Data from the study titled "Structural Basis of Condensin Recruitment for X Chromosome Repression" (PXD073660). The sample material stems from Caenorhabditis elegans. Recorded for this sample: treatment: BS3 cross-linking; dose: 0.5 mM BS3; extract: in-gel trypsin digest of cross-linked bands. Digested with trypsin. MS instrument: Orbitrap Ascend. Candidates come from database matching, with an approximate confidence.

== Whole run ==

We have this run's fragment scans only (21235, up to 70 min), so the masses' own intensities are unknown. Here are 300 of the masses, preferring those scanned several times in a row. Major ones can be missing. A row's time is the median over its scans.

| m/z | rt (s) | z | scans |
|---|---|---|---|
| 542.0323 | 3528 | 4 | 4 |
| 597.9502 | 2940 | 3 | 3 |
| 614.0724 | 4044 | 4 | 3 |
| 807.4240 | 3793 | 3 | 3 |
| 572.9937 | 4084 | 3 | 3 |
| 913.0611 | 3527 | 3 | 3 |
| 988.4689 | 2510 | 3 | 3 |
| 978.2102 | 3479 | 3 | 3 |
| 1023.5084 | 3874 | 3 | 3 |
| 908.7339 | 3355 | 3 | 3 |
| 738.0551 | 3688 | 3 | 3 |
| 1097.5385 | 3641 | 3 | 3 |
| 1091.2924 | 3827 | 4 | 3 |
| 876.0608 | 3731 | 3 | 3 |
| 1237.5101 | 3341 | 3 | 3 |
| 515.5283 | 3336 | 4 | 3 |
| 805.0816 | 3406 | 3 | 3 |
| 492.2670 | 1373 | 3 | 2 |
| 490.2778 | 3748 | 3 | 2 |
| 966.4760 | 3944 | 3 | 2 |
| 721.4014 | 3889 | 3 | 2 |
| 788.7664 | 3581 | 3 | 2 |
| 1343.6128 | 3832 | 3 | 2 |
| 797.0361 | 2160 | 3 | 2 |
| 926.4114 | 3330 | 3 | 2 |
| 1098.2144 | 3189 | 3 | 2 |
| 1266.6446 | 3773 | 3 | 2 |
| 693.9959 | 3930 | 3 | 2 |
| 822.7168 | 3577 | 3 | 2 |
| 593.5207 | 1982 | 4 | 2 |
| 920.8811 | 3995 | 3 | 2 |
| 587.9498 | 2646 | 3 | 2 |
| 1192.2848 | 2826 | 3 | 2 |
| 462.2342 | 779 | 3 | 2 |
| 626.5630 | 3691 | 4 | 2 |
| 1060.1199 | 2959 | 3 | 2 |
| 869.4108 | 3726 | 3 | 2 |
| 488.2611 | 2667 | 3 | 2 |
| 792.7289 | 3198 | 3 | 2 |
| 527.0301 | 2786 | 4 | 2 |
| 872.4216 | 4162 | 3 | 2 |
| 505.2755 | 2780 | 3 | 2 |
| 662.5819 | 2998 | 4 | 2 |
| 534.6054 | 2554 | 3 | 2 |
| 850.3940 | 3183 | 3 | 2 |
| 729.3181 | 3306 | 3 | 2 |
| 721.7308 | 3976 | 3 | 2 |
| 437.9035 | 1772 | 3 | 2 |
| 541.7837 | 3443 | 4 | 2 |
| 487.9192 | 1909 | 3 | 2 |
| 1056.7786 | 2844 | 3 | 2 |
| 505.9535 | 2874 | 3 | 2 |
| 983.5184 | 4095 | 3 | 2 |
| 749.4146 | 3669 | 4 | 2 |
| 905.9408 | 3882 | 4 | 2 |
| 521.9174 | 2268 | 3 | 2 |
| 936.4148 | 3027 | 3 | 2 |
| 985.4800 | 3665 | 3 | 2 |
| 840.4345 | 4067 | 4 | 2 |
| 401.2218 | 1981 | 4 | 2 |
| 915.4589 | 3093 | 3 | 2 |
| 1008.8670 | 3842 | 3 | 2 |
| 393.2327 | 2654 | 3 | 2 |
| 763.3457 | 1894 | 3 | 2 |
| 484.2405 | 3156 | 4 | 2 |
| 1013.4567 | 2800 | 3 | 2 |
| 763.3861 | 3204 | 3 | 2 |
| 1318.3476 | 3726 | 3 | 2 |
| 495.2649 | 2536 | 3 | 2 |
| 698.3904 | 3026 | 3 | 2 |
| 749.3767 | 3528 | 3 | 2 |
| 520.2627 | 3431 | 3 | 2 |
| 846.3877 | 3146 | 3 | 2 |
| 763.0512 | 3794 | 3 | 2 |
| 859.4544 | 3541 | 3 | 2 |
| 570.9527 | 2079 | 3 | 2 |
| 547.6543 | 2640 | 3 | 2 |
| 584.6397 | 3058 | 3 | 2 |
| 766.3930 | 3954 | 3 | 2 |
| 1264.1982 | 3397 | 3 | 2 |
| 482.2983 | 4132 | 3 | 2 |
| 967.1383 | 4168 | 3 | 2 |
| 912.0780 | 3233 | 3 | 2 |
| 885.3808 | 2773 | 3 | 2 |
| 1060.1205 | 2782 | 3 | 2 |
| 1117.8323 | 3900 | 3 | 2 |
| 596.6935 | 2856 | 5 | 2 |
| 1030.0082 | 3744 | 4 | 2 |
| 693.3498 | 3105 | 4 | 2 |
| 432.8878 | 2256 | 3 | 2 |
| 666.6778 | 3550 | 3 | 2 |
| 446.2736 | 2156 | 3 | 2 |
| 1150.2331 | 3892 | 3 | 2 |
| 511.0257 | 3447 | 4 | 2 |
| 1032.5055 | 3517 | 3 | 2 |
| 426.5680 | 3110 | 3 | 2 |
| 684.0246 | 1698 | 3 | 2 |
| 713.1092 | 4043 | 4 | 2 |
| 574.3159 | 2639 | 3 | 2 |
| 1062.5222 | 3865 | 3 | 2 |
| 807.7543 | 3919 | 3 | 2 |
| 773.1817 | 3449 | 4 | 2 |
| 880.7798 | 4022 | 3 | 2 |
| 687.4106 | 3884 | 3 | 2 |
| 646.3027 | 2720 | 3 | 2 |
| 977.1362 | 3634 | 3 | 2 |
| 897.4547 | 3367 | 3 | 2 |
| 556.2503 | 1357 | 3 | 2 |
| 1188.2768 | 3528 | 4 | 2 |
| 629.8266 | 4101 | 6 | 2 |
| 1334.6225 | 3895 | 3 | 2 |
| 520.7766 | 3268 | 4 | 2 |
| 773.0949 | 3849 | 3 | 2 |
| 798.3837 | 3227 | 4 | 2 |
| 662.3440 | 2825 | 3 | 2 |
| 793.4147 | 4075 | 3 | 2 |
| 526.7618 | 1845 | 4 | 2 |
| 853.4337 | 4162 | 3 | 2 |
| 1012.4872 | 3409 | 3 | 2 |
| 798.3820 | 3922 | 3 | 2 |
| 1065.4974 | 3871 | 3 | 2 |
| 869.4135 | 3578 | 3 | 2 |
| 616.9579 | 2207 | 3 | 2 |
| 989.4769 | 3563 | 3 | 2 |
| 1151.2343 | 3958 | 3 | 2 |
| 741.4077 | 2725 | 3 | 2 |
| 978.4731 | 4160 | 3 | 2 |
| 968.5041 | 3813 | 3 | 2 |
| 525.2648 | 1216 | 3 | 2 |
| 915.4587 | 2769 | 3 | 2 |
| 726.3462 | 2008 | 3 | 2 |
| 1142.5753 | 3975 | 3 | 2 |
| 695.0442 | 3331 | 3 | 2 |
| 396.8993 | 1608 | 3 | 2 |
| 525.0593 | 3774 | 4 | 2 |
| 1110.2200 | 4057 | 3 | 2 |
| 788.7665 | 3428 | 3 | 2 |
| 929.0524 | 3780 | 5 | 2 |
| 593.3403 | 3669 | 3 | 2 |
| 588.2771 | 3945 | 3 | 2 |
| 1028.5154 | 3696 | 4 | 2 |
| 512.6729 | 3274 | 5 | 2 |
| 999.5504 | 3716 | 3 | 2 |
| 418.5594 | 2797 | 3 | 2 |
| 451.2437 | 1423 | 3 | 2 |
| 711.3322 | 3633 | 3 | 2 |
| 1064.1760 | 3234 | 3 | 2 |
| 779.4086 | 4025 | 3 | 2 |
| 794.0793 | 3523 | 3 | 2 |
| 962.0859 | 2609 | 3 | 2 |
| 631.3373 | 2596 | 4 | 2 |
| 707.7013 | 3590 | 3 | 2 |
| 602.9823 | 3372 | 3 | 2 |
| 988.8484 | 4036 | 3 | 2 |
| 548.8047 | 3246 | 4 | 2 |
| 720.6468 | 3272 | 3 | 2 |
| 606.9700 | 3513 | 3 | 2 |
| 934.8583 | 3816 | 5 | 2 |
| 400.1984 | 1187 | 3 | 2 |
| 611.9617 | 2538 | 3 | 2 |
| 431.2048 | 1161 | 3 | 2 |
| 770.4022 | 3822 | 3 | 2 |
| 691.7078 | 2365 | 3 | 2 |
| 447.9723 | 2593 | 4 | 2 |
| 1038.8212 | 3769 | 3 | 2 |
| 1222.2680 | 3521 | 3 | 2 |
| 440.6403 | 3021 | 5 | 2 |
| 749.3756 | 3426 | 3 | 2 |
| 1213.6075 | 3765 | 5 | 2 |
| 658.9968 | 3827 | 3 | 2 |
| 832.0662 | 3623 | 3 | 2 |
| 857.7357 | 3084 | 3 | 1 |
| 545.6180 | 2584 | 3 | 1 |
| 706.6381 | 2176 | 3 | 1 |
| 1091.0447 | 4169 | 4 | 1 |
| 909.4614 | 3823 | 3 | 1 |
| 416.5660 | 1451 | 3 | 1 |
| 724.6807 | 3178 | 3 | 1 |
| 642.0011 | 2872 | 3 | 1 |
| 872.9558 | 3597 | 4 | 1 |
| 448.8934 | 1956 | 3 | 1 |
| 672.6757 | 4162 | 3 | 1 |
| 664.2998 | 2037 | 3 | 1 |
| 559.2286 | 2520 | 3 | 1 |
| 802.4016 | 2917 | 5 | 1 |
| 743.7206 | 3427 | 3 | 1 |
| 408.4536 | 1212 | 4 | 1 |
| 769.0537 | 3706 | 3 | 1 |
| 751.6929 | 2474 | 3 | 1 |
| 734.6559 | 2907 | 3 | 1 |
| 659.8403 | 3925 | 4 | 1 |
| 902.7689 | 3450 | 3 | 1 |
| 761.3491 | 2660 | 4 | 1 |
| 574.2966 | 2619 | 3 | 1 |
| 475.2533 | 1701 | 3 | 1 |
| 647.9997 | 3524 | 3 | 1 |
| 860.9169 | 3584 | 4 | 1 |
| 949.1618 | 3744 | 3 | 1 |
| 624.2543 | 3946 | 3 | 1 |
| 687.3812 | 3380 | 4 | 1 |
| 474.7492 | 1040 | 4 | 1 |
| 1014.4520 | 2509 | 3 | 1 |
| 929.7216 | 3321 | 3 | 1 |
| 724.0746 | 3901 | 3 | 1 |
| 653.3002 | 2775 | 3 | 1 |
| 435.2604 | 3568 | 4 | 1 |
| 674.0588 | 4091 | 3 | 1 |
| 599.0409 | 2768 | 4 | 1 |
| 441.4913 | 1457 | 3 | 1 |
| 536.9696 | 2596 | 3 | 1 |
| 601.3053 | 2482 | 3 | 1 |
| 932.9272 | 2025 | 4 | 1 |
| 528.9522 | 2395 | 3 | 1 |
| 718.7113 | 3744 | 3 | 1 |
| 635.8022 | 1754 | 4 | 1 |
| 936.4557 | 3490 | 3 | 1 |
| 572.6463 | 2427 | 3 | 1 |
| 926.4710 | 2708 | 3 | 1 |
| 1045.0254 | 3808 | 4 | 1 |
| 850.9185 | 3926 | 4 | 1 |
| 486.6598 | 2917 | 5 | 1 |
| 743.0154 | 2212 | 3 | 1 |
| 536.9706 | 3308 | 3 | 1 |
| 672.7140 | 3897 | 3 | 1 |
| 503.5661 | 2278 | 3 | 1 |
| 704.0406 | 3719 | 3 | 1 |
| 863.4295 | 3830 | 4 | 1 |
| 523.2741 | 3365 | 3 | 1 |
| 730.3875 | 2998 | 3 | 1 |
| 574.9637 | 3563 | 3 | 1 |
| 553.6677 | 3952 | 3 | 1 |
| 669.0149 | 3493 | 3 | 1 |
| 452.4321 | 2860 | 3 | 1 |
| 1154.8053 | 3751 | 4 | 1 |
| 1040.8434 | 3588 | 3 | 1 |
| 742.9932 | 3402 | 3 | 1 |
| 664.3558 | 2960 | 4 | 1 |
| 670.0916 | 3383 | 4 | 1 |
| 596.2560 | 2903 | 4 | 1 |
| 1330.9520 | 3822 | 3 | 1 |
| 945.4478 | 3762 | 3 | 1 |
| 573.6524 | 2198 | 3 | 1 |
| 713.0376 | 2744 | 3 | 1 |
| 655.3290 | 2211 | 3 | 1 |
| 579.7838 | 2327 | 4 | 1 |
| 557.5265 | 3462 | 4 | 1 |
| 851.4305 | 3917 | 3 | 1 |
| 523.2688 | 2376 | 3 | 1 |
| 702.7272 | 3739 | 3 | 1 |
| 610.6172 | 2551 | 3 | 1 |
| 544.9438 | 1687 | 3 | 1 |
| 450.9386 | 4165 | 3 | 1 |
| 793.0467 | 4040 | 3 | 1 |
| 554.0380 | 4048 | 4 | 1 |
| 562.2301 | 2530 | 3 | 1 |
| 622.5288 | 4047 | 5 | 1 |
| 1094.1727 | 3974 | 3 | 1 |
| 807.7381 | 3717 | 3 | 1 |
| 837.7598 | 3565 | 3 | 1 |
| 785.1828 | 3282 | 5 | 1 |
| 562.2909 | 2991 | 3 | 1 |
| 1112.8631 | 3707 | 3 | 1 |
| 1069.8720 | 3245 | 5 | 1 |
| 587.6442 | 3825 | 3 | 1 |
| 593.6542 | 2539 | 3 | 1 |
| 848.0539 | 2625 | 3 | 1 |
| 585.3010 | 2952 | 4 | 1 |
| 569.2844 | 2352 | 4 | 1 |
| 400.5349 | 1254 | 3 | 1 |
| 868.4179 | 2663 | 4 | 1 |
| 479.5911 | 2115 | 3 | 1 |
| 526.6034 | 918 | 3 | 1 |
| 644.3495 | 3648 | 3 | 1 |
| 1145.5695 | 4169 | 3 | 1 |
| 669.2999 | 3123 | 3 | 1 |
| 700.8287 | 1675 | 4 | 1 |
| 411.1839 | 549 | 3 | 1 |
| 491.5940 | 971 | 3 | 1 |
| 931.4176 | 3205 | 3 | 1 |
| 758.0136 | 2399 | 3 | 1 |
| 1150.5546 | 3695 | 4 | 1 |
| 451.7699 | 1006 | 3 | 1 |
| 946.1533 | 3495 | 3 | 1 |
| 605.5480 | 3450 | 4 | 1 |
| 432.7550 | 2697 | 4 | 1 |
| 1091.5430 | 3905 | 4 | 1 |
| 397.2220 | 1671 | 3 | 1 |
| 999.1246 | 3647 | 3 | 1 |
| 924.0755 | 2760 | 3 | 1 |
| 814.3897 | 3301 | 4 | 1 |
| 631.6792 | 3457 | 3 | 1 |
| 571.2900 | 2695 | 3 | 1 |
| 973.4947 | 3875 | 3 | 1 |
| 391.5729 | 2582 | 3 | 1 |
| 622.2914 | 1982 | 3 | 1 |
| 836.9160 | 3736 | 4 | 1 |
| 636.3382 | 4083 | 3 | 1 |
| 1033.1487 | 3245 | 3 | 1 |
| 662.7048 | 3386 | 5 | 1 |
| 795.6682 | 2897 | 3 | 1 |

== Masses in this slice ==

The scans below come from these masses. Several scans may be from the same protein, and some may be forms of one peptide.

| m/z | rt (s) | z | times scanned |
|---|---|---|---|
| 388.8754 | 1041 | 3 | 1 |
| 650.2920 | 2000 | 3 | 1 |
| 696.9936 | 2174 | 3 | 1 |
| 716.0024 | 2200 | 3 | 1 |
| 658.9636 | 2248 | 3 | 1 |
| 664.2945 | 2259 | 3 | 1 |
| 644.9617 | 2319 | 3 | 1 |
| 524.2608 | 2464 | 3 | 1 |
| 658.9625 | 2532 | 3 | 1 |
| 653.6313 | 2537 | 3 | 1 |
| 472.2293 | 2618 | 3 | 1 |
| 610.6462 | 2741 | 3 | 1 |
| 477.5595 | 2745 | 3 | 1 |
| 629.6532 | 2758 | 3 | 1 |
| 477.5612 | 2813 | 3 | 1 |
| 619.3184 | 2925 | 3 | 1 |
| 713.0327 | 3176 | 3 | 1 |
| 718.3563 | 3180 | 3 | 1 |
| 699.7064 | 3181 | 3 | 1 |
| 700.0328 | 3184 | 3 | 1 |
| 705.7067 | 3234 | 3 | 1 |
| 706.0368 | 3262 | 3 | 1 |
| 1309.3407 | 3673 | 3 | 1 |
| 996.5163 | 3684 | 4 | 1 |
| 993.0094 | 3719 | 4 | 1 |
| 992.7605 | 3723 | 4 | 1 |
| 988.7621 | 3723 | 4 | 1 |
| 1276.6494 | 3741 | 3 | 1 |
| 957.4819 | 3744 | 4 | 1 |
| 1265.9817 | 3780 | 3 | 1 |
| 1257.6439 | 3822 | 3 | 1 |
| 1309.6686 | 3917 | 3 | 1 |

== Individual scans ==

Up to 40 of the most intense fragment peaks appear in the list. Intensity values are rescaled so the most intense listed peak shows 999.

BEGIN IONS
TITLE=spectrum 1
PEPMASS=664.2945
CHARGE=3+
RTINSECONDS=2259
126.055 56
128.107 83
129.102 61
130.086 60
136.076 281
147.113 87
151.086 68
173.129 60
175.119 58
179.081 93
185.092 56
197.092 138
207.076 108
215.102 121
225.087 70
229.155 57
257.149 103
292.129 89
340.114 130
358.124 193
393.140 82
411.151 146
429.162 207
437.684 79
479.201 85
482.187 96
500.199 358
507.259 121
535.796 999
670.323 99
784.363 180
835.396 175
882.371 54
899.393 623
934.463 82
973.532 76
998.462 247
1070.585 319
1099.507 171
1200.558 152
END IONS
Peptide: [Acetyl]-EADAAYQTTVDNYNM[Oxidation]VK (more likely than not)
Source protein: Chromosome condensation protein dpy-27 (dpy-27, P48996), if the peptide is right
Identified fragments:
- 129.102: y1-H2O
- 130.086: y1-NH3
- 136.076: imm(Y)
- 147.113: y1
- 215.102: a2
- 225.087: b2-H2O
- 229.155: y2-NH3
- 292.129: int YQ
- 340.114: b3-H2O
- 358.124: b3
- 393.140: int DNY
- 411.151: b4-H2O
- 429.162: b4
- 482.187: b5-H2O
- 500.199: b5
- 507.259: y4
- 670.323: y5
- 784.363: y6
- 835.396: y7-CH4SO
- 882.371: y7-NH3
- 899.393: y7
- 934.463: y8-CH4SO
- 998.462: y8
- 1099.507: y9
- 1200.558: y10

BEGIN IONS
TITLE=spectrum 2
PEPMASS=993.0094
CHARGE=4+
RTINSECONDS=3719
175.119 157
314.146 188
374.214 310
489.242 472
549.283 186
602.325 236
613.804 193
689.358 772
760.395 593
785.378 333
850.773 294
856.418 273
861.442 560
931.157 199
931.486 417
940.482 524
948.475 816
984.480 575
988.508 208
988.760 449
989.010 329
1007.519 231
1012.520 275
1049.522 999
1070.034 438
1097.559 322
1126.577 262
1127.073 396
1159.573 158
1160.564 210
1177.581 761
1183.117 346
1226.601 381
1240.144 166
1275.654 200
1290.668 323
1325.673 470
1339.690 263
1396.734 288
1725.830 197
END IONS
Peptide: RSEADALAQLEVGEDVK[Carbamyl]GIDIINAQLQTSTASIDAQR (less likely)
Source protein: Chromosome condensation protein dpy-27 (dpy-27, P48996), if the peptide is right
Identified fragments:
- 175.119: y1
- 314.146: int NAQ
- 374.214: y3
- 489.242: y4
- 602.325: y5
- 689.358: y6
- 760.395: y7
- 861.442: y8
- 931.486: b26+++
- 948.475: y9
- 988.508: parent-H2O++++
- 988.760: parent-NH3++++
- 989.010: parent-NH3++++ iso1
- 1049.522: y10
- 1127.073: b21++
- 1159.573: y11-H2O
- 1160.564: y11-NH3
- 1177.581: y11
- 1290.668: y12
- 1396.734: b26++

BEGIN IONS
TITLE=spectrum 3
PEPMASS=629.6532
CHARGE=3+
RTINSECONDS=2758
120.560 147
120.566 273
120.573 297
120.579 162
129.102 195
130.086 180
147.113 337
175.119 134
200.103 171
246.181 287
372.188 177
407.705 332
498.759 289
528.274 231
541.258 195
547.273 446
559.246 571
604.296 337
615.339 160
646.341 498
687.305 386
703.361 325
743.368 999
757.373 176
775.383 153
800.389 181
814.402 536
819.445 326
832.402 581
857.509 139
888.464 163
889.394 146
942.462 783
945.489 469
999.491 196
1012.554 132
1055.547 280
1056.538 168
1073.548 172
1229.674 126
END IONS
Peptide: RSEADALAQLE[Carbamidomethyl]VGEDVK (about even); RSEADALAQLEVGED[Carbamidomethyl]VK (less likely); RSEADALAQLEVGE[Carbamidomethyl]DVK (less likely)
These differ only in where the modification sits.
Source protein: Chromosome condensation protein dpy-27 (dpy-27, P48996), if the peptide is right
Identified fragments, taking the likeliest candidate:
- 129.102: y1-H2O
- 130.086: y1-NH3
- 147.113: y1
- 200.103: int AQ
- 246.181: y2
- 372.188: b7++
- 407.705: b8++
- 528.274: b10++
- 547.273: y5
- 559.246: b5
- 646.341: y6
- 743.368: b7
- 814.402: b8
- 832.402: y7
- 942.462: b9
- 945.489: y8
- 1055.547: b10
- 1073.548: y9

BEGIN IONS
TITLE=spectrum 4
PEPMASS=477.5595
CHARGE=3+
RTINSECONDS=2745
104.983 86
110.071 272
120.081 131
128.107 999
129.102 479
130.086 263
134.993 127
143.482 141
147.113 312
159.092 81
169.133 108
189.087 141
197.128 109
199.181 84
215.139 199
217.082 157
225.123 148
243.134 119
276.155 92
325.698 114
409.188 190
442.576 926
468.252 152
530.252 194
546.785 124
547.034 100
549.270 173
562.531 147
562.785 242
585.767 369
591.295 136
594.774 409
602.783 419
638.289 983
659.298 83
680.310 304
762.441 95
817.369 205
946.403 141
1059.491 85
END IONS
Peptide: [Acetyl]-LSELEHMC[Carbamidomethyl]LEK (highly likely)
Source protein: Chromosome condensation protein dpy-27 (dpy-27, P48996)
Identified fragments:
- 110.071: imm(H)
- 128.107: a1
- 129.102: y1-H2O
- 130.086: y1-NH3
- 147.113: y1
- 189.087: int SE-CO
- 215.139: a2
- 217.082: int SE
- 225.123: b2-H2O
- 243.134: b2
- 276.155: y2
- 409.188: y6++
- 530.252: y8++
- 549.270: y4
- 585.767: y9-H2O++
- 594.774: y9++
- 638.289: y10++
- 680.310: y5
- 817.369: y6
- 946.403: y7
- 1059.491: y8

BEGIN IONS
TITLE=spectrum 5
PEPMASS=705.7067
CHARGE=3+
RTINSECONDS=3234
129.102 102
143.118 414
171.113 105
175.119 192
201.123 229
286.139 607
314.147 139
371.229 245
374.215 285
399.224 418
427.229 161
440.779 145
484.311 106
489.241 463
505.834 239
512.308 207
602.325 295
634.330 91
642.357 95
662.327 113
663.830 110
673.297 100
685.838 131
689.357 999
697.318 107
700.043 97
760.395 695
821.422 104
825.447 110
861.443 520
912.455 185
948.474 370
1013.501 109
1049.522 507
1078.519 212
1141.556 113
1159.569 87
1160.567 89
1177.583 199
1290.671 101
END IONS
Peptide: GIDIINAQLQTSTASIDAQR (almost certain)
Source protein: Chromosome condensation protein dpy-27 (dpy-27, P48996)
Identified fragments:
- 143.118: a2
- 171.113: b2
- 175.119: y1
- 201.123: int SI
- 286.139: b3
- 314.147: int NAQ
- 371.229: a4
- 374.215: y3
- 399.224: b4
- 427.229: int INAQ
- 484.311: a5
- 489.241: y4
- 512.308: b5
- 602.325: y5
- 689.357: y6
- 760.395: y7
- 825.447: b8
- 861.443: y8
- 948.474: y9
- 1049.522: y10
- 1159.569: y11-H2O
- 1160.567: y11-H2O iso1
- 1177.583: y11
- 1290.671: y12

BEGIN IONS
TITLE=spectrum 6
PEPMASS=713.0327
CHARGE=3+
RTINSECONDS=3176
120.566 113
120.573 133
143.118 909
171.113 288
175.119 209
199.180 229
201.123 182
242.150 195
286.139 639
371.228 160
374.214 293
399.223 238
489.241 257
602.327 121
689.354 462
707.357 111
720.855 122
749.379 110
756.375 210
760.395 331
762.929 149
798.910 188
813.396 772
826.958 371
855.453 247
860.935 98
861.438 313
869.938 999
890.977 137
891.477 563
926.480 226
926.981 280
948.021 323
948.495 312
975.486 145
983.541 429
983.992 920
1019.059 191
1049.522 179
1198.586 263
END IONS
Peptide: none found

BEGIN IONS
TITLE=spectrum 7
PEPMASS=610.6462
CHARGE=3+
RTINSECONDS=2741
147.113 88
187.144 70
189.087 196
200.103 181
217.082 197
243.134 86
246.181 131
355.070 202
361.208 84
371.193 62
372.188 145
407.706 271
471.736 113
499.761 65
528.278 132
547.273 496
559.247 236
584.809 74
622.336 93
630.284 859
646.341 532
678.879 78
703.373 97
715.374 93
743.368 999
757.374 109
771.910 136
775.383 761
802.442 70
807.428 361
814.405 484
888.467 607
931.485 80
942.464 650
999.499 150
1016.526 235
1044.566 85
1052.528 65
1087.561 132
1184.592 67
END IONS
Peptide: RSEADALAQLEVGEDVK (almost certain)
Source protein: Chromosome condensation protein dpy-27 (dpy-27, P48996)
Identified fragments:
- 147.113: y1
- 189.087: int SE-CO
- 200.103: int AQ
- 217.082: int SE
- 243.134: int LE
- 246.181: y2
- 361.208: y3
- 371.193: int QLE
- 372.188: b7++
- 407.706: b8++
- 471.736: b9++
- 499.761: y9-H2O++
- 528.278: b10++
- 547.273: y5
- 559.247: b5
- 630.284: b6
- 646.341: y6
- 715.374: a7
- 743.368: b7
- 757.374: y7-H2O
- 775.383: y7
- 814.405: b8
- 888.467: y8
- 942.464: b9
- 999.499: y9-NH3
- 1016.526: y9
- 1087.561: y10
- 1184.592: b11

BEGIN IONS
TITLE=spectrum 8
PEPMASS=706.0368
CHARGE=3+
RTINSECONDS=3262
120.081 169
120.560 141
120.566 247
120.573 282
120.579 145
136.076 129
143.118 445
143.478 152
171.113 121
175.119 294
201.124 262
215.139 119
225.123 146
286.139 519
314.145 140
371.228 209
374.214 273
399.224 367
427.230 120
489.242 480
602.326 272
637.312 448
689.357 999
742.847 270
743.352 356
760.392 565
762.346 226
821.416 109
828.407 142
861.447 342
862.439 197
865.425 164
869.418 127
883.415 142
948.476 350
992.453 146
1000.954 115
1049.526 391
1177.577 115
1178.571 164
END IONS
Peptide: GIDIINAQLQTSTASIDAQR selected as M+1 (less likely); GIDIIN[Deamidated]AQLQTSTASIDAQR (less likely); GIDIINAQ[Deamidated]LQTSTASIDAQR (less likely); GIDIINAQLQ[Deamidated]TSTASIDAQR (less likely)
Source protein: Chromosome condensation protein dpy-27 (dpy-27, P48996)
Identified fragments, taking the likeliest candidate:
- 143.118: a2
- 171.113: b2
- 175.119: y1
- 201.124: int SI
- 286.139: b3
- 314.145: int NAQ
- 371.228: a4
- 374.214: y3
- 399.224: b4
- 427.230: int INAQ
- 489.242: y4
- 602.326: y5
- 689.357: y6
- 760.392: y7
- 861.447: y8
- 948.476: y9
- 1049.526: y10
- 1177.577: y11
- 1178.571: y11 iso1

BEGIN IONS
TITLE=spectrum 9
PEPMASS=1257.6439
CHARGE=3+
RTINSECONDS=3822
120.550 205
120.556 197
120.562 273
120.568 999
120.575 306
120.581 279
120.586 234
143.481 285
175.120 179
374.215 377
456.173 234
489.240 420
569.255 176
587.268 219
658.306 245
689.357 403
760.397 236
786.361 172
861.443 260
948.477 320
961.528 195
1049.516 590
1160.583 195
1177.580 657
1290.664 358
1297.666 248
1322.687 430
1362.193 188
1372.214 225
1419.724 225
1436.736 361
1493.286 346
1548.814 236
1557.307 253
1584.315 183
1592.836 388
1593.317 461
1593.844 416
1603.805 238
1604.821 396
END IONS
Peptide: SEADALAQLEVGEDVKGIDIINAQ[Deamidated]LQTSTASIDAQR (less likely); SEADALAQLEVGEDVKGIDIIN[Deamidated]AQLQTSTASIDAQR (less likely)
These differ only in where the modification sits.
Source protein: Chromosome condensation protein dpy-27 (dpy-27, P48996), if the peptide is right
Identified fragments, taking the likeliest candidate:
- 175.120: y1
- 374.215: y3
- 456.173: b5-H2O
- 489.240: y4
- 569.255: b6-H2O
- 587.268: b6
- 658.306: b7
- 689.357: y6
- 760.397: y7
- 786.361: b8
- 861.443: y8
- 948.477: y9
- 1049.516: y10
- 1177.580: y11
- 1290.664: y12
- 1297.666: b25++
- 1322.687: y25++
- 1372.214: y26++
- 1419.724: y13
- 1436.736: y27++
- 1493.286: y28++
- 1548.814: y29-NH3++
- 1557.307: y29++
- 1584.315: y30-NH3++
- 1592.836: y30++

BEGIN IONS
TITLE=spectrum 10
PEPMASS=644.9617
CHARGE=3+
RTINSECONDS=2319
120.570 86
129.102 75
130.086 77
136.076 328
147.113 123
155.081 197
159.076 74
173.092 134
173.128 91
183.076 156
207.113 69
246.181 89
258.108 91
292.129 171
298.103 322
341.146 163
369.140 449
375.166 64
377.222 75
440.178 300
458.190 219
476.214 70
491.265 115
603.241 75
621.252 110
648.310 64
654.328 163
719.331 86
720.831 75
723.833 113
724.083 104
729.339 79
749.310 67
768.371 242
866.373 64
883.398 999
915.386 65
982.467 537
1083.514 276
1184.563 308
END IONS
Peptide: EADAAYQTTVDNYNMVK (almost certain)
Source protein: Chromosome condensation protein dpy-27 (dpy-27, P48996)
Identified fragments:
- 129.102: y1-H2O
- 130.086: y1-NH3
- 136.076: imm(Y)
- 147.113: y1
- 173.092: a2
- 183.076: b2-H2O
- 246.181: y2
- 258.108: int ADA
- 292.129: int YQ
- 298.103: b3-H2O
- 369.140: b4-H2O
- 377.222: y3
- 440.178: b5-H2O
- 458.190: b5
- 491.265: y4
- 603.241: b6-H2O
- 621.252: b6
- 654.328: y5
- 729.339: y12-H2O++
- 749.310: b7
- 768.371: y6
- 866.373: y7-NH3
- 883.398: y7
- 982.467: y8
- 1083.514: y9
- 1184.563: y10

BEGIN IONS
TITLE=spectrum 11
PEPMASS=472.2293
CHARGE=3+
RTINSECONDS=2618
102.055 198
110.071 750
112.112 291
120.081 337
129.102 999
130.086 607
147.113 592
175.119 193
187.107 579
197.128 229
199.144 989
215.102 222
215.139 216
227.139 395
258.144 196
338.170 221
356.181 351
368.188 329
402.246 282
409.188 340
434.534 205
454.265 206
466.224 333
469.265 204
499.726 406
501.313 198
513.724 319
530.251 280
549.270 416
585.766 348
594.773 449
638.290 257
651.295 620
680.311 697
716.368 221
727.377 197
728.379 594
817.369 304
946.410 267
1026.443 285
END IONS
Compared with scan 4, the neutral mass is about 15.99 Da lighter. The peaks in common include scan 4's y4, y5, y6, y6++, y7, y8++, y9++ and y10++. Shifted by that mass: that scan's b2 to 227.139.
Peptide: [Delta:H(2)C(2)]-LSELEHMC[Carbamidomethyl]LEK (more likely than not)
Source protein: Chromosome condensation protein dpy-27 (dpy-27, P48996), if the peptide is right
Identified fragments:
- 102.055: imm(E)
- 110.071: imm(H)
- 112.112: a1
- 129.102: y1-H2O
- 130.086: y1-NH3
- 147.113: y1
- 199.144: a2
- 227.139: b2
- 258.144: y2-H2O
- 338.170: b3-H2O
- 356.181: b3
- 368.188: b6++
- 409.188: y6++
- 466.224: parent-H2O+++
- 469.265: b4
- 513.724: b8++
- 530.251: y8++
- 549.270: y4
- 585.766: y9-H2O++
- 594.773: y9++
- 638.290: y10++
- 680.311: y5
- 817.369: y6
- 946.410: y7
- 1026.443: b8

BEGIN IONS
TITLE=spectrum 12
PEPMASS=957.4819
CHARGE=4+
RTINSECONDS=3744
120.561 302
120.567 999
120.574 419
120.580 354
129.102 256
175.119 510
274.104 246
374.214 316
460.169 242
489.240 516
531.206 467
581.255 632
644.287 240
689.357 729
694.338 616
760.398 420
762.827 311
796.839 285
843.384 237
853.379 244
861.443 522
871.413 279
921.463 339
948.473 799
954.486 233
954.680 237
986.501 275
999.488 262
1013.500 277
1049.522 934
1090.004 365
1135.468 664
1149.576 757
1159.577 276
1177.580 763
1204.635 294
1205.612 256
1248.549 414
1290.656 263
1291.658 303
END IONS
Peptide: [Carbamidomethyl]-SEADALAQLEVGEDVKGIDIINAQLQTSTASIDAQR (less likely); SE[Carbamidomethyl]ADALAQLEVGEDVKGIDIINAQLQTSTASIDAQR (less likely)
These differ only in where the modification sits.
Source protein: Chromosome condensation protein dpy-27 (dpy-27, P48996), if the peptide is right
Identified fragments, taking the likeliest candidate:
- 175.119: y1
- 274.104: b2
- 374.214: y3
- 460.169: b4
- 489.240: y4
- 531.206: b5
- 644.287: b6
- 689.357: y6
- 760.398: y7
- 843.384: b8
- 861.443: y8
- 948.473: y9
- 999.488: b19++
- 1049.522: y10
- 1159.577: y11-H2O
- 1177.580: y11
- 1290.656: y12
- 1291.658: y12 iso1

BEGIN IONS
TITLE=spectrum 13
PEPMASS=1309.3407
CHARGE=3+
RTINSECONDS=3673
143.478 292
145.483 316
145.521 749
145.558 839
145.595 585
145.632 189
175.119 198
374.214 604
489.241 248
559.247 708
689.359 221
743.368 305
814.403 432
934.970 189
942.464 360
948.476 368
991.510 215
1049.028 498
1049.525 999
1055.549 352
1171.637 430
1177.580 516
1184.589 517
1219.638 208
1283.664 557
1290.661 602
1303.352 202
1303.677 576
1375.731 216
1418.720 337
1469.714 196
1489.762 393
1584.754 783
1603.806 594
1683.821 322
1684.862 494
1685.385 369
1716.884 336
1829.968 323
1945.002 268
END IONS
Relative to scan 5, the neutral mass is about 1810.90 Da heavier. The peaks in common include that scan's y1, y3, y4, y6, y9, y10, y11 and y12.
Peptide: RSEADALAQLEVGEDVKGIDIINAQLQTSTASIDAQR (almost certain)
Source protein: Chromosome condensation protein dpy-27 (dpy-27, P48996)
Identified fragments:
- 175.119: y1
- 374.214: y3
- 489.241: y4
- 559.247: b5
- 689.359: y6
- 743.368: b7
- 814.403: b8
- 934.970: b18++
- 942.464: b9
- 948.476: y9
- 991.510: b19++
- 1049.028: b20++
- 1049.525: y10
- 1055.549: b10
- 1171.637: y22++
- 1177.580: y11
- 1184.589: b11
- 1283.664: b12
- 1290.661: y12
- 1303.677: parent-NH3+++
- 1418.720: y13
- 1469.714: b14
- 1489.762: y14
- 1584.754: b15
- 1603.806: y15
- 1683.821: b16
- 1716.884: y16
- 1829.968: y17
- 1945.002: y18

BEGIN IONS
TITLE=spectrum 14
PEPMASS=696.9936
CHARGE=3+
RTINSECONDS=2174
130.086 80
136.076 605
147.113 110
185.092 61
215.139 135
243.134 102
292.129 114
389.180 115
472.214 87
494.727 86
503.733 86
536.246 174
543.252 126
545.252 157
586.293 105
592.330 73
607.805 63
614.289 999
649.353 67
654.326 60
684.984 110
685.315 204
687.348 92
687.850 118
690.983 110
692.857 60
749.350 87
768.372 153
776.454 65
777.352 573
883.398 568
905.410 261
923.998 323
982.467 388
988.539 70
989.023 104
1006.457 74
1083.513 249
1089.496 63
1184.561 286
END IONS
Compared with scan 10, this peptide measures about 156.10 Da heavier. Recurring here: that scan's y1, y5, y6, y7, y8, y9 and y10. Shifted by that mass: that scan's b5 to 614.289 (b6 here), b6 to 777.352 (b7 here), b7 to 905.410 (b8 here).
Peptide: READAAYQTTVDNYNMVK (almost certain)
Source protein: Chromosome condensation protein dpy-27 (dpy-27, P48996)
Identified fragments:
- 130.086: y1-NH3
- 136.076: imm(Y)
- 147.113: y1
- 292.129: int YQ
- 389.180: b7++
- 472.214: b4
- 494.727: b9-H2O++
- 503.733: b9++
- 543.252: b5
- 545.252: b10-H2O++
- 586.293: a6
- 614.289: b6
- 654.326: y5
- 690.983: parent-H2O+++
- 768.372: y6
- 777.352: b7
- 883.398: y7
- 905.410: b8
- 982.467: y8
- 1006.457: b9
- 1083.513: y9
- 1089.496: b10-H2O
- 1184.561: y10

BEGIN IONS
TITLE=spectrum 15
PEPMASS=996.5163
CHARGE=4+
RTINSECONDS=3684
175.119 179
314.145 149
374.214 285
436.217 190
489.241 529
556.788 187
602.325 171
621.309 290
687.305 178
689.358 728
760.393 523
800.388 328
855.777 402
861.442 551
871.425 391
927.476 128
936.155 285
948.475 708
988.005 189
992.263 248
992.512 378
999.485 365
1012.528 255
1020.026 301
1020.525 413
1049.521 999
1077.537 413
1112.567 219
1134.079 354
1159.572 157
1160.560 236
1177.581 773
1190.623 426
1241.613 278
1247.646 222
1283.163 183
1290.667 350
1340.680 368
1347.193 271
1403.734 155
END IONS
Peptide: RSEAD[Carbamidomethyl]ALAQLEVGEDVKGIDIINAQLQTSTASIDAQR (less likely); RSE[Carbamidomethyl]ADALAQLEVGEDVKGIDIINAQLQTSTASIDAQR (less likely)
These differ only in where the modification sits.
Source protein: Chromosome condensation protein dpy-27 (dpy-27, P48996), if the peptide is right
Identified fragments, taking the likeliest candidate:
- 175.119: y1
- 314.145: int NAQ
- 374.214: y3
- 436.217: b8++
- 489.241: y4
- 556.788: b10++
- 602.325: y5
- 621.309: b11++
- 687.305: b6
- 689.358: y6
- 760.393: y7
- 800.388: b7
- 855.777: b24+++
- 861.442: y8
- 871.425: b8
- 936.155: b26+++
- 948.475: y9
- 992.263: parent-NH3++++
- 992.512: parent-NH3++++ iso1
- 999.485: b9
- 1012.528: b28+++
- 1020.026: b19++
- 1020.525: b19++ iso1
- 1049.521: y10
- 1077.537: b20++
- 1112.567: b10
- 1134.079: b21++
- 1159.572: y11-H2O
- 1160.560: y11-NH3
- 1177.581: y11
- 1190.623: b22++
- 1241.613: b11
- 1247.646: b23++
- 1283.163: b24++
- 1290.667: y12
- 1340.680: b12
- 1347.193: b25++
- 1403.734: b26++

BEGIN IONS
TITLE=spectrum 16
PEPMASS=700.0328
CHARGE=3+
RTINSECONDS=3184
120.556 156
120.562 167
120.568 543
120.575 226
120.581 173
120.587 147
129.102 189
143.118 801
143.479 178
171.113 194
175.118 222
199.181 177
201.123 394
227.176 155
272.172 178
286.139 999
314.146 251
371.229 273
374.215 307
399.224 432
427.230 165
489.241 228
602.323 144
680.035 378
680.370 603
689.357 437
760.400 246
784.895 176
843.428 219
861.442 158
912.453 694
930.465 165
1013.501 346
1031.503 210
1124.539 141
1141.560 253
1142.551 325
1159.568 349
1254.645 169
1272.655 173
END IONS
Relative to scan 5, this peptide measures about 17.02 Da lighter. Shared peaks include scan 5's b4, y1, y3, y4, y5, y6, y7 and y8.
Peptide: GIDIIN[Ammonia-loss]AQLQTSTASIDAQR (about even); GIDIINAQ[Ammonia-loss]LQTSTASIDAQR (less likely); GIDIINAQLQ[Ammonia-loss]TSTASIDAQR (less likely)
These differ only in where the modification sits.
Source protein: Chromosome condensation protein dpy-27 (dpy-27, P48996), if the peptide is right
Identified fragments, taking the likeliest candidate:
- 143.118: a2
- 171.113: b2
- 175.118: y1
- 199.181: int II-CO
- 201.123: int SI
- 227.176: int II
- 286.139: b3
- 371.229: a4
- 374.215: y3
- 399.224: b4
- 489.241: y4
- 602.323: y5
- 689.357: y6
- 760.400: y7
- 784.895: y15-H2O++
- 843.428: y8-H2O
- 861.442: y8
- 930.465: y9-H2O
- 1031.503: y10-H2O
- 1159.568: y11-H2O
- 1272.655: y12-H2O

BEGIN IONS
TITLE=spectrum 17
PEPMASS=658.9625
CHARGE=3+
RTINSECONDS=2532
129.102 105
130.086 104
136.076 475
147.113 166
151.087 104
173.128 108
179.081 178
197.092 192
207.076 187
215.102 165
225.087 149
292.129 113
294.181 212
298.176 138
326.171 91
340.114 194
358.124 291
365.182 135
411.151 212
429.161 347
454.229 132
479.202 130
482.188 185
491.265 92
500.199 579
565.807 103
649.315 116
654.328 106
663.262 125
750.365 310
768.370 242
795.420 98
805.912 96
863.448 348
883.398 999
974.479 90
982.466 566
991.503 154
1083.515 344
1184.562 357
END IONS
Against scan 10, the neutral mass is about 42.00 Da heavier. Recurring here: scan 10's y1, y4, y5, y6, y7, y8, y9 and y10. Moved by the same mass: that scan's b5 to 500.199, b6 to 663.262.
Peptide: [Acetyl]-EADAAYQTTVDNYNMVK (more likely than not)
Source protein: Chromosome condensation protein dpy-27 (dpy-27, P48996), if the peptide is right
Identified fragments:
- 129.102: y1-H2O
- 130.086: y1-NH3
- 136.076: imm(Y)
- 147.113: y1
- 215.102: a2
- 225.087: b2-H2O
- 292.129: int YQ
- 340.114: b3-H2O
- 358.124: b3
- 411.151: b4-H2O
- 429.161: b4
- 482.188: b5-H2O
- 491.265: y4
- 500.199: b5
- 654.328: y5
- 663.262: b6
- 768.370: y6
- 883.398: y7
- 982.466: y8
- 1083.515: y9
- 1184.562: y10

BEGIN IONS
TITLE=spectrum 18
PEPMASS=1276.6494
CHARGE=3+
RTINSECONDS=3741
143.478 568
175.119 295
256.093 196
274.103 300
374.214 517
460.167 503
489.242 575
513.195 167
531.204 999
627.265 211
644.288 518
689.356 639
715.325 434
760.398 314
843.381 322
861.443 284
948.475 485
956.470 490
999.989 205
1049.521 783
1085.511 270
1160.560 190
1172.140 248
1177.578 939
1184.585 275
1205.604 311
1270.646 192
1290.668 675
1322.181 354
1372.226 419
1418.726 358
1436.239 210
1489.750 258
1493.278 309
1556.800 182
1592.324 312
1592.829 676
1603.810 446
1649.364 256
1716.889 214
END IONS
Peptide: no confident match

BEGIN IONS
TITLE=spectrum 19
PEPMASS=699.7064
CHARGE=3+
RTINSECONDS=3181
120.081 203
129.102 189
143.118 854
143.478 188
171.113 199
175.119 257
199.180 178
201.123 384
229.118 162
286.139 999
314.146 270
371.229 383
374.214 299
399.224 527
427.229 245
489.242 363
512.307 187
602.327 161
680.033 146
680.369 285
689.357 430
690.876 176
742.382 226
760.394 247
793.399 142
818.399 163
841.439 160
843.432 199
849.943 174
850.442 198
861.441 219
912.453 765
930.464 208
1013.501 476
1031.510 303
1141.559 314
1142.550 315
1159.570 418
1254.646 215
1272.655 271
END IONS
Peptide: GIDIINAQLQTS[Dehydrated]TASIDAQR (about even); GIDIINAQLQTST[Dehydrated]ASIDAQR (about even)
These differ only in where the modification sits.
Source protein: Chromosome condensation protein dpy-27 (dpy-27, P48996)
Identified fragments, taking the likeliest candidate:
- 143.118: a2
- 171.113: b2
- 175.119: y1
- 201.123: int SI
- 229.118: int ID
- 286.139: b3
- 314.146: int NAQ
- 371.229: a4
- 374.214: y3
- 399.224: b4
- 427.229: int INAQ
- 489.242: y4
- 512.307: b5
- 602.327: y5
- 689.357: y6
- 742.382: y7-H2O
- 760.394: y7
- 793.399: y15++
- 843.432: y8-H2O
- 849.943: y16++
- 850.442: y16++ iso1
- 861.441: y8
- 912.453: y9-H2O
- 930.464: y9
- 1013.501: y10-H2O
- 1031.510: y10
- 1141.559: y11-H2O
- 1142.550: y11-NH3
- 1159.570: y11
- 1254.646: y12-H2O
- 1272.655: y12

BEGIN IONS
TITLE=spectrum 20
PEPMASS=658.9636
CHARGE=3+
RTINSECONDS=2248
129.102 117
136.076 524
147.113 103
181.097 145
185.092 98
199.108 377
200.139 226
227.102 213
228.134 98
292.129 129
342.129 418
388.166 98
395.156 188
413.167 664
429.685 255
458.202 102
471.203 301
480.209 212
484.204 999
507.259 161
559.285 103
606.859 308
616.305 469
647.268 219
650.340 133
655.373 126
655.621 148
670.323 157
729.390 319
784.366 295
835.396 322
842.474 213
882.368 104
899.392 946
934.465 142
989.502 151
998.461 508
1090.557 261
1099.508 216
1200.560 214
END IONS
Peptide: [Delta:H(2)C(2)]-EADAAYQTTVDNYNM[Oxidation]VK (highly likely)
Source protein: Chromosome condensation protein dpy-27 (dpy-27, P48996)
Identified fragments:
- 129.102: y1-H2O
- 136.076: imm(Y)
- 147.113: y1
- 199.108: a2
- 227.102: b2
- 292.129: int YQ
- 342.129: b3
- 395.156: b4-H2O
- 413.167: b4
- 484.204: b5
- 507.259: y4
- 647.268: b6
- 670.323: y5
- 784.366: y6
- 835.396: y7-CH4SO
- 882.368: y7-NH3
- 899.392: y7
- 934.465: y8-CH4SO
- 998.461: y8
- 1099.508: y9
- 1200.560: y10

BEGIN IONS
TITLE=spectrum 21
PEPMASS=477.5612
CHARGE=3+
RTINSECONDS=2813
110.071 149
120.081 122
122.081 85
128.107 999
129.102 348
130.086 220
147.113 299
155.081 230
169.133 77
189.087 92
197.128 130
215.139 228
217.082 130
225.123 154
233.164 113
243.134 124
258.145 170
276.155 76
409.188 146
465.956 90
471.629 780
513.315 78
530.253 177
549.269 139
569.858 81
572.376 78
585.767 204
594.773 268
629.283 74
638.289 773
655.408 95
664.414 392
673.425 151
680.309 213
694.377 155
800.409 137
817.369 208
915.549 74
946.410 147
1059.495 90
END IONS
Same precursor as scan 4. The peaks in common include that scan's y5, y6, y6++, y7, y8, y8++, y9++ and y10++.
Peptide: [Acetyl]-LSELEHMC[Carbamidomethyl]LEK (highly likely)
Source protein: Chromosome condensation protein dpy-27 (dpy-27, P48996)
Identified fragments:
- 110.071: imm(H)
- 128.107: a1
- 129.102: y1-H2O
- 130.086: y1-NH3
- 147.113: y1
- 189.087: int SE-CO
- 215.139: a2
- 217.082: int SE
- 225.123: b2-H2O
- 243.134: b2
- 258.145: y2-H2O
- 276.155: y2
- 409.188: y6++
- 530.253: y8++
- 549.269: y4
- 585.767: y9-H2O++
- 594.773: y9++
- 629.283: y10-H2O++
- 638.289: y10++
- 680.309: y5
- 817.369: y6
- 946.410: y7
- 1059.495: y8

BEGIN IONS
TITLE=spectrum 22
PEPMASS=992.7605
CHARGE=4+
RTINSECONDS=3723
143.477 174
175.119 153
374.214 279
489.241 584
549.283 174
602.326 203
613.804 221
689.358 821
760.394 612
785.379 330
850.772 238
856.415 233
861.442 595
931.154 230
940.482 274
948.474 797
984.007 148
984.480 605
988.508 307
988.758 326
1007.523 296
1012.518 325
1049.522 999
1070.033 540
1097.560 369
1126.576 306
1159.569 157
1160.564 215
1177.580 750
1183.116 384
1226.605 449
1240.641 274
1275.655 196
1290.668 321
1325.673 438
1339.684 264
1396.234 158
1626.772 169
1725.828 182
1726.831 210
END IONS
Peptide: unidentified

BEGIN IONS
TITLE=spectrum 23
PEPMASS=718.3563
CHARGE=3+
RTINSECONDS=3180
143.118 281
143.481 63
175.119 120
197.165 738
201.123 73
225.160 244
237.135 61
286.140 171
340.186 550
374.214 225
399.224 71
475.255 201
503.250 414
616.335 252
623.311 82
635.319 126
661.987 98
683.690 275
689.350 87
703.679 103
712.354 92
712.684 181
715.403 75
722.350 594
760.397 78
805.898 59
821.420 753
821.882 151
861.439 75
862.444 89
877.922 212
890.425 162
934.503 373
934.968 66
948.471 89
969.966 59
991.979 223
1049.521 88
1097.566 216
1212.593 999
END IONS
Peptide: no peptide assigned

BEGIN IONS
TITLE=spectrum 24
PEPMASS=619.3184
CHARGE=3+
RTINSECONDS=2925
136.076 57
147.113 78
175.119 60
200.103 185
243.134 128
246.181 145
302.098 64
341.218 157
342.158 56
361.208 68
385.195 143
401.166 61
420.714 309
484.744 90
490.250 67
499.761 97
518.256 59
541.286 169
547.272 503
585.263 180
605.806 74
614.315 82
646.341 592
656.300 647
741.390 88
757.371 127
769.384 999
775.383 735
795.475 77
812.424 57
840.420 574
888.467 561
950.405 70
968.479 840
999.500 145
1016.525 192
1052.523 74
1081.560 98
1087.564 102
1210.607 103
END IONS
Against scan 7, the neutral mass is about 26.02 Da heavier. The peaks in common include that scan's y2, y3, y5, y6, y7, y8, y9 and y10. Shifted by that mass, divided by the ion's charge: that scan's b5 to 585.263, b6 to 656.300, b7 to 769.384, b7++ to 385.195, b8 to 840.420.
Peptide: [Delta:H(2)C(2)]-RSEADALAQLEVGEDVK (about even)
Source protein: Chromosome condensation protein dpy-27 (dpy-27, P48996), if the peptide is right
Identified fragments:
- 147.113: y1
- 200.103: b3++
- 243.134: int LE
- 246.181: y2
- 302.098: int GED
- 361.208: y3
- 385.195: b7++
- 401.166: int VGED
- 420.714: b8++
- 484.744: b9++
- 490.250: y4
- 499.761: y9-H2O++
- 541.286: b10++
- 547.272: y5
- 585.263: b5
- 605.806: b11++
- 646.341: y6
- 656.300: b6
- 741.390: a7
- 757.371: y7-H2O
- 769.384: b7
- 775.383: y7
- 812.424: a8
- 840.420: b8
- 888.467: y8
- 968.479: b9
- 999.500: y9-NH3
- 1016.525: y9
- 1081.560: b10
- 1087.564: y10
- 1210.607: b11

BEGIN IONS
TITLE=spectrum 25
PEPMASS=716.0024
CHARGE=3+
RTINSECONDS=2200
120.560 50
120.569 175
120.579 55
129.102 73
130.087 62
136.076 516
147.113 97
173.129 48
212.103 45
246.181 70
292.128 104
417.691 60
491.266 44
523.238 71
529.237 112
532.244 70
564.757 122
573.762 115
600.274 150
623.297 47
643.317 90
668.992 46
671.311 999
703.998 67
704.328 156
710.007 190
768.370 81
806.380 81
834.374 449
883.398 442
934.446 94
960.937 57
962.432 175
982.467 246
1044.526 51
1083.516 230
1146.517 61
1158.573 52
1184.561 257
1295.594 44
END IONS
Peptide: [Carbamidomethyl]-READAAYQTTVDNYNMVK (less likely); READ[Carbamidomethyl]AAYQTTVDNYNMVK (less likely); RE[Carbamidomethyl]ADAAYQTTVDNYNMVK (less likely)
These differ only in where the modification sits.
Source protein: Chromosome condensation protein dpy-27 (dpy-27, P48996), if the peptide is right
Identified fragments, taking the likeliest candidate:
- 129.102: y1-H2O
- 130.087: y1-NH3
- 136.076: imm(Y)
- 147.113: y1
- 246.181: y2
- 292.128: b5-NH3++
- 417.691: b7++
- 491.266: y4
- 523.238: b9-H2O++
- 529.237: b4
- 532.244: b9++
- 573.762: b10-H2O++
- 600.274: b5
- 623.297: b11-H2O++
- 643.317: a6
- 671.311: b6
- 768.370: y6
- 806.380: a7
- 834.374: b7
- 883.398: y7
- 962.432: b8
- 982.467: y8
- 1083.516: y9
- 1146.517: b10-H2O
- 1184.561: y10
- 1295.594: y11-NH3

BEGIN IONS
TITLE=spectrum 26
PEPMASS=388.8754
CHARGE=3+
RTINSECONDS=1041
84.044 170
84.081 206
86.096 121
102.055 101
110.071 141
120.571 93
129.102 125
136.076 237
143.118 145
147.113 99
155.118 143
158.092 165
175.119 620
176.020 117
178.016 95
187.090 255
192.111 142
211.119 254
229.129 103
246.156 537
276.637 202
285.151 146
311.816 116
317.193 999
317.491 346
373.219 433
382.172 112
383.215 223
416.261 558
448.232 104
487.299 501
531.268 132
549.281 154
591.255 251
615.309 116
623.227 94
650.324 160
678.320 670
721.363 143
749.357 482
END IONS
Peptide: [Carbamidomethyl]-ARYTEAVAAR (more likely than not)
Source protein: Chromosome condensation protein dpy-27 (dpy-27, P48996), if the peptide is right
Identified fragments:
- 84.044: imm(E-H2O)
- 102.055: imm(E)
- 136.076: imm(Y)
- 158.092: y1-NH3
- 175.119: y1
- 229.129: y2-NH3
- 246.156: y2
- 317.193: y3
- 416.261: y4
- 448.232: b3
- 487.299: y5
- 531.268: b4-H2O
- 549.281: b4
- 650.324: a5
- 678.320: b5
- 721.363: a6
- 749.357: b6

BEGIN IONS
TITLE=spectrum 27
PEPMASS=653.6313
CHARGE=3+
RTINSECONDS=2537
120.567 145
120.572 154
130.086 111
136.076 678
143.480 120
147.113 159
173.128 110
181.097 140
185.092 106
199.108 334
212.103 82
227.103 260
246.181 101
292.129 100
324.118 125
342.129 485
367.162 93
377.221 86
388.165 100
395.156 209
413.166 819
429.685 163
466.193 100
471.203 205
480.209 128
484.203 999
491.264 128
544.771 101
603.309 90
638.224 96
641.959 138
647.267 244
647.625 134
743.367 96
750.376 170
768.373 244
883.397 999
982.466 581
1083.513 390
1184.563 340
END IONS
Relative to scan 20, the neutral mass is about 16.00 Da lighter. The peaks in common include that scan's b2, b3, b4, b5, b6 and y1. Moved by the same mass: that scan's y4 to 491.264, y6 to 768.373, y7 to 883.397, y8 to 982.466, y9 to 1083.513.
Peptide: [Delta:H(2)C(2)]-EADAAYQTTVDNYNMVK (highly likely)
Source protein: Chromosome condensation protein dpy-27 (dpy-27, P48996)
Identified fragments:
- 130.086: y1-NH3
- 136.076: imm(Y)
- 147.113: y1
- 199.108: a2
- 227.103: b2
- 246.181: y2
- 292.129: int YQ
- 324.118: b3-H2O
- 342.129: b3
- 377.221: y3
- 395.156: b4-H2O
- 413.166: b4
- 466.193: b5-H2O
- 484.203: b5
- 491.264: y4
- 647.267: b6
- 647.625: parent-H2O+++
- 768.373: y6
- 883.397: y7
- 982.466: y8
- 1083.513: y9
- 1184.563: y10

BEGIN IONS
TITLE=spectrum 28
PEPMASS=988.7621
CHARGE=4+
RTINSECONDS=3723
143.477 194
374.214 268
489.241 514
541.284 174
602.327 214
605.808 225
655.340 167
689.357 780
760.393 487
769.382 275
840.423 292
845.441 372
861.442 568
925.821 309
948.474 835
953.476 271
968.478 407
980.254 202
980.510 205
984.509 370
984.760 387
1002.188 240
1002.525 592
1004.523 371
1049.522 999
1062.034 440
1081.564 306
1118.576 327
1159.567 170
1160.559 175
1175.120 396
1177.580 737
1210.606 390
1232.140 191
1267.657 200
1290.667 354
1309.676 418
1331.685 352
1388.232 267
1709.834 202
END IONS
Peptide: none found

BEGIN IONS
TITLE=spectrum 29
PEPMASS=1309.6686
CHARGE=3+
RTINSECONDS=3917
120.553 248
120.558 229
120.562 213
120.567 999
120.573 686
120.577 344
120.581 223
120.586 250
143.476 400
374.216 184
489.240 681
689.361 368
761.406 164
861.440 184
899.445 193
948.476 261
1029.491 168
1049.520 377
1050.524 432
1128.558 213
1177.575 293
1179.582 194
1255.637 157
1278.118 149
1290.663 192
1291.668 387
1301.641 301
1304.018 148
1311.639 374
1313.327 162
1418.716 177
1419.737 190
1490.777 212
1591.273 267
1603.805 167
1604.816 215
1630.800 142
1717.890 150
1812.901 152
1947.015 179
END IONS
Compared with scan 13, this peptide measures about 0.98 Da heavier. Recurring here: scan 13's y4, y6, y9, y10, y11, y12, y13 and y15.
Peptide: R[Deamidated]SEADALAQLEVGEDVKGIDIINAQLQTSTASIDAQR (highly likely)
Source protein: Chromosome condensation protein dpy-27 (dpy-27, P48996)
Identified fragments:
- 374.216: y3
- 489.240: y4
- 689.361: y6
- 861.440: y8
- 948.476: y9
- 1049.520: y10
- 1050.524: y10 iso1
- 1177.575: y11
- 1290.663: y12
- 1418.716: y13
- 1603.805: y15
- 1604.816: y15 iso1
- 1812.901: b17

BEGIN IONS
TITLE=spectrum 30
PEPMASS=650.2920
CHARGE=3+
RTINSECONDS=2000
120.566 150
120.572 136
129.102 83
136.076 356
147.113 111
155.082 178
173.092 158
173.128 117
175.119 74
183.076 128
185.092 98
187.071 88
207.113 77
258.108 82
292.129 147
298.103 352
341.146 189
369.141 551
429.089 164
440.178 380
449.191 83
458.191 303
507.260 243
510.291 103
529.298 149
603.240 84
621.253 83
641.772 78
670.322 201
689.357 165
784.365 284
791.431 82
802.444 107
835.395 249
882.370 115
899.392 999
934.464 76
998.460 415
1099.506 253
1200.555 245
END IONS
Compared with scan 10, the neutral mass is about 15.99 Da heavier. Recurring here: scan 10's b5, b6 and y1. Shifted by that mass: scan 10's y4 to 507.260, y5 to 670.322, y6 to 784.365, y7 to 899.392, y8 to 998.460.
Peptide: EADAAYQTTVDNYNM[Oxidation]VK (almost certain)
Source protein: Chromosome condensation protein dpy-27 (dpy-27, P48996)
Identified fragments:
- 129.102: y1-H2O
- 136.076: imm(Y)
- 147.113: y1
- 173.092: a2
- 183.076: b2-H2O
- 187.071: int AD
- 258.108: int ADA
- 292.129: int YQ
- 298.103: b3-H2O
- 369.141: b4-H2O
- 440.178: b5-H2O
- 458.191: b5
- 507.260: y4
- 603.240: b6-H2O
- 621.253: b6
- 670.322: y5
- 784.365: y6
- 835.395: y7-CH4SO
- 882.370: y7-NH3
- 899.392: y7
- 934.464: y8-CH4SO
- 998.460: y8
- 1099.506: y9
- 1200.555: y10

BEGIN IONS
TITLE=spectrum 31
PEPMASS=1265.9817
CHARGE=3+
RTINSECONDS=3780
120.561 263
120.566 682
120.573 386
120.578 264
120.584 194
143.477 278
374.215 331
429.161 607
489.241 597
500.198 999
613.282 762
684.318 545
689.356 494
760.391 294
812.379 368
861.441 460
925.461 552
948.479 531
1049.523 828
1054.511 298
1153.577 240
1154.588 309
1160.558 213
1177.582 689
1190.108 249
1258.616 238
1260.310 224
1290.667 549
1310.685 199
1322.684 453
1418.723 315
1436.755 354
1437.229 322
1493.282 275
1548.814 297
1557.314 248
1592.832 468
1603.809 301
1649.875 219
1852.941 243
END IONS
Relative to scan 13, the neutral mass is about 130.08 Da lighter. Recurring here: scan 13's y4, y6, y9, y10, y11, y12, y13 and y15. Shifted by that mass: scan 13's b5 to 429.161 (b4 here), b7 to 613.282 (b6 here), b8 to 684.318 (b7 here), b9 to 812.379 (b8 here), b10 to 925.461 (b9 here).
Peptide: [Delta:H(2)C(2)]-SEADALAQLEVGEDVKGIDIINAQLQTSTASIDAQR (highly likely)
Source protein: Chromosome condensation protein dpy-27 (dpy-27, P48996)
Identified fragments:
- 374.215: y3
- 429.161: b4
- 489.241: y4
- 500.198: b5
- 613.282: b6
- 684.318: b7
- 689.356: y6
- 760.391: y7
- 812.379: b8
- 861.441: y8
- 925.461: b9
- 948.479: y9
- 1049.523: y10
- 1054.511: b10
- 1153.577: b11
- 1154.588: b11 iso1
- 1160.558: y11-NH3
- 1177.582: y11
- 1260.310: parent-NH3+++
- 1290.667: y12
- 1418.723: y13
- 1603.809: y15

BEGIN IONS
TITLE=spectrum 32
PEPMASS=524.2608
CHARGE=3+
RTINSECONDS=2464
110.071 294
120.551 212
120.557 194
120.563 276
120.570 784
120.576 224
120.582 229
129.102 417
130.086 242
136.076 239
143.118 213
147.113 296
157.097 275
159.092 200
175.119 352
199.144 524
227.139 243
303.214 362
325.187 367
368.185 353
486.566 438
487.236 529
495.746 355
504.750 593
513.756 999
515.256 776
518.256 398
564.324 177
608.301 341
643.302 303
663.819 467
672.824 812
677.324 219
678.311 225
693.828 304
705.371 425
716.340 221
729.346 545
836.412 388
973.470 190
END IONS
Peptide: [Delta:H(2)C(2)]-LSELEHMC[Carbamidomethyl]LEKR (more likely than not)
Source protein: Chromosome condensation protein dpy-27 (dpy-27, P48996), if the peptide is right
Identified fragments:
- 110.071: imm(H)
- 175.119: y1
- 199.144: a2
- 227.139: b2
- 303.214: y2
- 368.185: b6++
- 487.236: y7++
- 518.256: parent-H2O+++
- 608.301: y9++
- 663.819: y10-H2O++
- 672.824: y10++
- 705.371: y5
- 716.340: y11++
- 836.412: y6
- 973.470: y7

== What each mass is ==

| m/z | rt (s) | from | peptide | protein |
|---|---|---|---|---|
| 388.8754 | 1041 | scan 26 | [Carbamidomethyl]-ARYTEAVAAR (uncertain) | dpy-27, if the peptide is right |
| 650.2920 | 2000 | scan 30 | EADAAYQTTVDNYNM[Oxidation]VK | dpy-27 |
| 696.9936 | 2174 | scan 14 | READAAYQTTVDNYNMVK | dpy-27 |
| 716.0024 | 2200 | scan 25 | [Carbamidomethyl]-READAAYQTTVDNYNMVK (only a guess) | dpy-27, if the peptide is right |
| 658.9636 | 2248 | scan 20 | [Delta:H(2)C(2)]-EADAAYQTTVDNYNM[Oxidation]VK | dpy-27 |
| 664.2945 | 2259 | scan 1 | [Acetyl]-EADAAYQTTVDNYNM[Oxidation]VK (uncertain) | dpy-27, if the peptide is right |
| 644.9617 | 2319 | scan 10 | EADAAYQTTVDNYNMVK | dpy-27 |
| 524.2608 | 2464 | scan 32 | [Delta:H(2)C(2)]-LSELEHMC[Carbamidomethyl]LEKR (uncertain) | dpy-27, if the peptide is right |
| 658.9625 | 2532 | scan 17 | [Acetyl]-EADAAYQTTVDNYNMVK (uncertain) | dpy-27, if the peptide is right |
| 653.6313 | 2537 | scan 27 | [Delta:H(2)C(2)]-EADAAYQTTVDNYNMVK | dpy-27 |
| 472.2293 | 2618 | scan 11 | [Delta:H(2)C(2)]-LSELEHMC[Carbamidomethyl]LEK (uncertain) | dpy-27, if the peptide is right |
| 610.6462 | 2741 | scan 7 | RSEADALAQLEVGEDVK | dpy-27 |
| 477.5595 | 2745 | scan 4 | [Acetyl]-LSELEHMC[Carbamidomethyl]LEK | dpy-27 |
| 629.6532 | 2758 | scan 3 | RSEADALAQLE[Carbamidomethyl]VGEDVK (uncertain) | dpy-27, if the peptide is right |
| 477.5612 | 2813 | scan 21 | [Acetyl]-LSELEHMC[Carbamidomethyl]LEK | dpy-27 |
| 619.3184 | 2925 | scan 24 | [Delta:H(2)C(2)]-RSEADALAQLEVGEDVK (uncertain) | dpy-27, if the peptide is right |
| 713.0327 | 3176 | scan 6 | not assigned | - |
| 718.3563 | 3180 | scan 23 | not assigned | - |
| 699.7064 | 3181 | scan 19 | GIDIINAQLQTS[Dehydrated]TASIDAQR (site uncertain) | dpy-27 |
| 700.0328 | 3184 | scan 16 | GIDIIN[Ammonia-loss]AQLQTSTASIDAQR (uncertain) | dpy-27, if the peptide is right |
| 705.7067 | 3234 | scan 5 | GIDIINAQLQTSTASIDAQR | dpy-27 |
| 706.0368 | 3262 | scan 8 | GIDIINAQLQTSTASIDAQR selected as M+1 (modification uncertain) | dpy-27 |
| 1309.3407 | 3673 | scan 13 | RSEADALAQLEVGEDVKGIDIINAQLQTSTASIDAQR | dpy-27 |
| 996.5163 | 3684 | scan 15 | RSEAD[Carbamidomethyl]ALAQLEVGEDVKGIDIINAQLQTSTASIDAQR (only a guess) | dpy-27, if the peptide is right |
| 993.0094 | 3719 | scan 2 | RSEADALAQLEVGEDVK[Carbamyl]GIDIINAQLQTSTASIDAQR (only a guess) | dpy-27, if the peptide is right |
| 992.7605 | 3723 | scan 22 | not assigned | - |
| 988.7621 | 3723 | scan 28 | not assigned | - |
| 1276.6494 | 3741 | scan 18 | not assigned | - |
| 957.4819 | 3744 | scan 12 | [Carbamidomethyl]-SEADALAQLEVGEDVKGIDIINAQLQTSTASIDAQR (only a guess) | dpy-27, if the peptide is right |
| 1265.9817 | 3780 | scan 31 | [Delta:H(2)C(2)]-SEADALAQLEVGEDVKGIDIINAQLQTSTASIDAQR | dpy-27 |
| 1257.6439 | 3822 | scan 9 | SEADALAQLEVGEDVKGIDIINAQ[Deamidated]LQTSTASIDAQR (only a guess) | dpy-27, if the peptide is right |
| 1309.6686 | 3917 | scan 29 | R[Deamidated]SEADALAQLEVGEDVKGIDIINAQLQTSTASIDAQR | dpy-27 |

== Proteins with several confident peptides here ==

- Scans 4, 5, 7, 8, 10, 13, 14, 19, 20, 21, 27, 29, 30 and 31: 7 peptides of Chromosome condensation protein dpy-27 (dpy-27, P48996). These scans cover residues 953-1000 and 1011-1028 of its 1469 residues. Scans 1, 2, 3, 9, 11, 12, 15, 16, 17, 24, 25, 26 and 32 may belong here too.